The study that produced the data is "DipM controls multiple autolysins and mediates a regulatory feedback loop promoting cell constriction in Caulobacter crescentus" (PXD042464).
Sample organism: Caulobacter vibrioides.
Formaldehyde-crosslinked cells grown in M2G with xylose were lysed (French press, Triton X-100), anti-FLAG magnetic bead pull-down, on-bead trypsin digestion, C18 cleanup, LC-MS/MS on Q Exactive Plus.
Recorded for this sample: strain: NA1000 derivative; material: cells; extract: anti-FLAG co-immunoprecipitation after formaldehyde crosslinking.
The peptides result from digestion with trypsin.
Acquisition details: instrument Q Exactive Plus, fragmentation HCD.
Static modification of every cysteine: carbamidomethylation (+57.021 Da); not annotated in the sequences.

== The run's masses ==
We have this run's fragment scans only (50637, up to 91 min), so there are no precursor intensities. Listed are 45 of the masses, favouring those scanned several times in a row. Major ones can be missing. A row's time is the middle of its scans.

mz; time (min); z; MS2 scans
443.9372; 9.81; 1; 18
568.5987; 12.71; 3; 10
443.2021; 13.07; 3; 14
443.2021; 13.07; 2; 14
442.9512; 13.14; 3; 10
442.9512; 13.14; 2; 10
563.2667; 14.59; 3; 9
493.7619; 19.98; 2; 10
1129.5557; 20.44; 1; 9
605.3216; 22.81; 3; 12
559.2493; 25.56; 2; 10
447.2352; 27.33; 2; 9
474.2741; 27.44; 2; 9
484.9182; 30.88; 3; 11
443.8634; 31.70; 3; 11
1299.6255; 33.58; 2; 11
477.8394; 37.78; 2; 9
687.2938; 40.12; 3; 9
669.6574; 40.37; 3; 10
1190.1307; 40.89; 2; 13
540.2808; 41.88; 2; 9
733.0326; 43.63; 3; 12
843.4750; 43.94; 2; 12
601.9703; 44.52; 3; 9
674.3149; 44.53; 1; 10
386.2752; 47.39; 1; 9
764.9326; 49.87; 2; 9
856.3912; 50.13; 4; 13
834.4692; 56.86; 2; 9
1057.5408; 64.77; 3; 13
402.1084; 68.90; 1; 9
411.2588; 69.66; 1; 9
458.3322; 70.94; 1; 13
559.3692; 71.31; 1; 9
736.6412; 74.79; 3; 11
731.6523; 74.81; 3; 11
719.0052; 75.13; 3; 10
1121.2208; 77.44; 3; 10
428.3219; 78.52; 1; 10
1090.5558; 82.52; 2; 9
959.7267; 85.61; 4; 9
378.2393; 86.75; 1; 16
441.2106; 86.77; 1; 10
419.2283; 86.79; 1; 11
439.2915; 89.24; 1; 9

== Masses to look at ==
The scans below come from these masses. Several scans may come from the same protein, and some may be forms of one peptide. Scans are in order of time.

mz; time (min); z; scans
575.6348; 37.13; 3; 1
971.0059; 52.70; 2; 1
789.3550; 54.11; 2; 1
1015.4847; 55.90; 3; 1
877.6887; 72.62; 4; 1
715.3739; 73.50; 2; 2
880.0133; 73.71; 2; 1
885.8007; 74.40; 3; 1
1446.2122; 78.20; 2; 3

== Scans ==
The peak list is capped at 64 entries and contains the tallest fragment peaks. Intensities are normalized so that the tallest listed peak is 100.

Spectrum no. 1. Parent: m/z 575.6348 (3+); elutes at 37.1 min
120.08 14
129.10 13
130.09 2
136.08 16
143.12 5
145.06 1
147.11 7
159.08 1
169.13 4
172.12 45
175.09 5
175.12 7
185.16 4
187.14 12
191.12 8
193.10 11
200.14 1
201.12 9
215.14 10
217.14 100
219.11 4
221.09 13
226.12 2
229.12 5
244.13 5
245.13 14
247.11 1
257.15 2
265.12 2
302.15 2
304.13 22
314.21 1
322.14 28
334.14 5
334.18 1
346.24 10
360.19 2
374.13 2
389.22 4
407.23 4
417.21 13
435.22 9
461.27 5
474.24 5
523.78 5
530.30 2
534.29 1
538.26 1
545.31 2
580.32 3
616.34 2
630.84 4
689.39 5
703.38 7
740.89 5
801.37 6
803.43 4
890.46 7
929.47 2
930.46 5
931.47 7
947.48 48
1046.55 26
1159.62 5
Fragment ions: 147.11 y1 +K, 346.24 y3 +KA, 461.27 y4 +D, 689.39 y6 +DL, 803.43 y7 +N, 890.46 y8 +S, 947.48 y9 +G, 474.24 y9 2+, 1046.55 y10 +V, 523.78 y10 2+, 1159.62 y11 +L, 580.32 y11 2+, 630.84 y12 2+ +T, 740.89 y14 2+ +GY, 245.13 b2 +MI, 302.15 b3 +G, 129.10 y1-H2O, 130.09 y1-NH3, 200.14 y2-H2O, 201.12 y2-NH3, 929.47 y9-H2O, 930.46 y9-NH3, 703.38 y13-H2O 2+, 217.14 a2, 145.06 GS internal, 187.14 TL-CO internal, 193.10 GY-CO internal, 215.14 TL internal, 221.09 GY internal, 229.12 DL internal, 244.13 DK internal, 247.11 YT-H2O internal, 265.12 YT internal, 304.13 GYT-H2O internal, 314.21 TLV internal, 322.14 GYT internal, 334.18 IGY internal, 374.13 GSND internal, 435.22 IGYT internal, 136.08 immonium Y
Interpretation: MIGYTLVGSNDLDKAK
Reliability: 99%
Source protein: Glyoxalase family protein (CCNA_01038, A0A0H3C765)

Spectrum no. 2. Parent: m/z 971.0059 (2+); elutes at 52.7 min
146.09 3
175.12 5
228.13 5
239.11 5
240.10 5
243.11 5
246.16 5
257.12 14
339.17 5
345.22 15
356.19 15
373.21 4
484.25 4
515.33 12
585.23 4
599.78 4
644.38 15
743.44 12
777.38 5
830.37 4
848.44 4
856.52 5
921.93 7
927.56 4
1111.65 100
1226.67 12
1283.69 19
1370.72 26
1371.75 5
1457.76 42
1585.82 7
Fragment ions: 175.12 y1 +R, 246.16 y2 +A, 345.22 y3 +V, 515.33 y5 +AV, 644.38 y6 +E, 743.44 y7 +V, 856.52 y8 +L, 927.56 y9 +A, 1111.65 y11 +PS, 1226.67 y12 +D, 1283.69 y13 +G, 1370.72 y14 +S, 1457.76 y15 +S, 1585.82 y16 +Q, 228.13 b2 +LN, 356.19 b3 +Q, 484.25 b4 +Q, 830.37 b8, 848.44 y17-H2O 2+, 339.17 b3-NH3, 243.11 NQ internal, 257.12 QQ internal
Interpretation: LNQQSSGDPSALVEAVVAR
Reliability: 99%
Source protein: Localization factor PodJL (podJ, B8GXA0)

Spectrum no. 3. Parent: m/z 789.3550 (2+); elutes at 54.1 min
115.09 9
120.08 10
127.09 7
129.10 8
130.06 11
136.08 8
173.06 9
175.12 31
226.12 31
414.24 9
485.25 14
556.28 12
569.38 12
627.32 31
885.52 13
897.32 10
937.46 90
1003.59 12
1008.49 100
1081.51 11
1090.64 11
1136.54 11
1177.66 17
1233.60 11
Fragment ions: 175.12 y1 +R, 485.25 y3 +YF, 556.28 y4 +A, 627.32 y5 +A, 937.46 y7 +FY, 1008.49 y8 +A, 1233.60 y10 +PQ, 173.06 b2 +GD, 226.12 PQ internal, 120.08 immonium F, 136.08 immonium Y
Interpretation: GDDGPQAFYAAYFR
Reliability: 99%
Source protein: Glyoxalase family protein (CCNA_01038, A0A0H3C765)

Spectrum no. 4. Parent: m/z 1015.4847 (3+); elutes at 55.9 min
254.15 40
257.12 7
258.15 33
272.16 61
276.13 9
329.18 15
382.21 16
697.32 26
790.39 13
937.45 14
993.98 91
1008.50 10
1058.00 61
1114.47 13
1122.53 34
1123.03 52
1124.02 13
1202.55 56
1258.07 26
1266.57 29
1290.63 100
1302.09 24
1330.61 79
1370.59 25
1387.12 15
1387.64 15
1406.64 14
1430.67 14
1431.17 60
Fragment ions: 790.39 y6, 937.45 y7 +F, 1008.50 y8 +A, 1290.63 y11 +GPQ, 993.98 y18 2+, 1058.00 y20 2+ +GA, 1122.53 y21 2+ +E, 1202.55 y22 2+ +C, 1266.57 y23 2+ +Q, 1302.09 y24 2+ +A, 1330.61 y25 2+ +G, 1387.12 y26 2+ +L, 1430.67 y27 2+ +S, 272.16 b3 +AIS, 1387.64 y12-H2O, 1258.07 y23-NH3 2+, 254.15 b3-H2O, 257.12 GAQ internal, 258.15 SLG internal, 329.18 SLGA internal, 1123.03 y21 2+ isotope
Interpretation: AISLGAQCEGAPGVRGDDGPQAFYAAYFR
Reliability: 90%
Source protein: Glyoxalase family protein (CCNA_01038, A0A0H3C765)

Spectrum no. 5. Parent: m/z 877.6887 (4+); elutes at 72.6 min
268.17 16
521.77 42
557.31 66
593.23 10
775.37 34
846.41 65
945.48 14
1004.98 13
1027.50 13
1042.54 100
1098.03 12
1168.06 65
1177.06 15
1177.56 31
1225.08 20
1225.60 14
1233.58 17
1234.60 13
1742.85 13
Fragment ions: 557.31 y5, 775.37 y7 +SM, 846.41 y8 +A, 945.48 y9 +V, 1042.54 y10 +P, 521.77 y10 2+, 1027.50 b9, 1742.85 b15, 1004.98 b17 2+ +HE, 1098.03 b19 2+ +GE, 1177.06 b21 2+ +GT, 1233.58 b22 2+ +I, 1168.06 b21-H2O 2+, 1225.08 b22-NH3 2+, 268.17 PVA internal, 1177.56 b21 2+ isotope
Interpretation: ETEVRPSDLIWSMVVHEGEGTIPVASMPGVER
Reliability: 90%
Source protein: Delta-aminolevulinic acid dehydratase (CCNA_01409, A0A0H3C809)

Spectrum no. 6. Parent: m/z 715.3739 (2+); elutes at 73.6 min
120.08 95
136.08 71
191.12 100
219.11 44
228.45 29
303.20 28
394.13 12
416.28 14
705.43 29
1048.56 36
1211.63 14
Fragment ions: 303.20 y3 +GVK, 416.28 y4 +I, 705.43 y7 +FAA, 1048.56 y10 +DDL, 1211.63 y11 +Y, 219.11 b2 +AF, 191.12 a2, 394.13 YDD internal, 120.08 immonium F, 136.08 immonium Y
Interpretation: AFYDDLFAAIGVK
Reliability: 90%
Source protein: Glyoxalase family protein (CCNA_01038, A0A0H3C765)

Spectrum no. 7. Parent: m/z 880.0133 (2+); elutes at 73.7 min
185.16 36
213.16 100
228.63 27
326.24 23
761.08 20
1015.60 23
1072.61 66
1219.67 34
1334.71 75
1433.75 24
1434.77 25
Fragment ions: 1015.60 y9, 1072.61 y10 +G, 1219.67 y11 +F, 1334.71 y12 +D, 1433.75 y13 +V, 213.16 b2 +VL, 326.24 b3 +I, 185.16 a2, 1434.77 y13 isotope
Interpretation: VLIVDFGSQVTQLIAR
Reliability: 90%
Source protein: GMP synthase [glutamine-hydrolyzing] (guaA, B8GVI7)

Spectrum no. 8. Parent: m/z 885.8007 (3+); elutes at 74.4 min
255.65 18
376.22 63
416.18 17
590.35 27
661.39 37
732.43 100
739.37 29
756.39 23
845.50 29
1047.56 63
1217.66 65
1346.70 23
Fragment ions: 376.22 y3 +TQK, 590.35 y5 +TL, 661.39 y6 +A, 732.43 y7 +A, 845.50 y8 +L, 1047.56 y10 +DS, 1217.66 y12 +GL, 1346.70 y13 +E, 756.39 b8, 739.37 b8-NH3, 416.18 ETAN internal
Interpretation: LGAVETANPATGVQEGLDSLAATLTQK
Reliability: 90%
Source protein: Localization factor PodJL (podJ, B8GXA0)

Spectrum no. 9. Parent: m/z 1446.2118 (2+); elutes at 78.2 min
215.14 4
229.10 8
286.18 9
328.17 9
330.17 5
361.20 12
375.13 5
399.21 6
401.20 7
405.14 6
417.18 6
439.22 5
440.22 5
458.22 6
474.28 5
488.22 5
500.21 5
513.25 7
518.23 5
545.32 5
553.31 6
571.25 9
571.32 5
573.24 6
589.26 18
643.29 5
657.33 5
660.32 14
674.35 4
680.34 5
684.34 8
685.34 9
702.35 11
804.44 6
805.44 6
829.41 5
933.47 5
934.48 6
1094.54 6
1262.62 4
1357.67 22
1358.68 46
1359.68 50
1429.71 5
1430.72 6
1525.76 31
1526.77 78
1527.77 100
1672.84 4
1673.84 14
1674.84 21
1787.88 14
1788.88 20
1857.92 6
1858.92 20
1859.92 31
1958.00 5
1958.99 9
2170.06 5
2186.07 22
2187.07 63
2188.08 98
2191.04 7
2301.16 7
Fragment ions: no assignments
Interpretation: no peptide assigned

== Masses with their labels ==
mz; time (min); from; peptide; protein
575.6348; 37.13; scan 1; MIGYTLVGSNDLDKAK; Glyoxalase family protein (A0A0H3C765)
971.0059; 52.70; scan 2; LNQQSSGDPSALVEAVVAR; podJ
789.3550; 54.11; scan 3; GDDGPQAFYAAYFR; Glyoxalase family protein (A0A0H3C765)
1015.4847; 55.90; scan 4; AISLGAQCEGAPGVRGDDGPQAFYAAYFR; Glyoxalase family protein (A0A0H3C765)
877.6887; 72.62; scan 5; ETEVRPSDLIWSMVVHEGEGTIPVASMPGVER; Delta-aminolevulinic acid dehydratase (A0A0H3C809)
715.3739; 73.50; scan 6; AFYDDLFAAIGVK; Glyoxalase family protein (A0A0H3C765)
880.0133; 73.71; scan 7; VLIVDFGSQVTQLIAR; guaA
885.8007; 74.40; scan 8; LGAVETANPATGVQEGLDSLAATLTQK; podJ
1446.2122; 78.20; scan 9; unknown; -

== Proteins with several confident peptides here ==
- Scans 1, 3, 4 and 6: 4 peptides of Glyoxalase family protein (CCNA_01038, A0A0H3C765). These scans cover residues 1-29 and 86-114 of its 129 residues.
- Scans 2 and 8: 2 peptides of Localization factor PodJL (podJ, B8GXA0). These scans cover residues 202-220 and 250-276 of its 974 residues.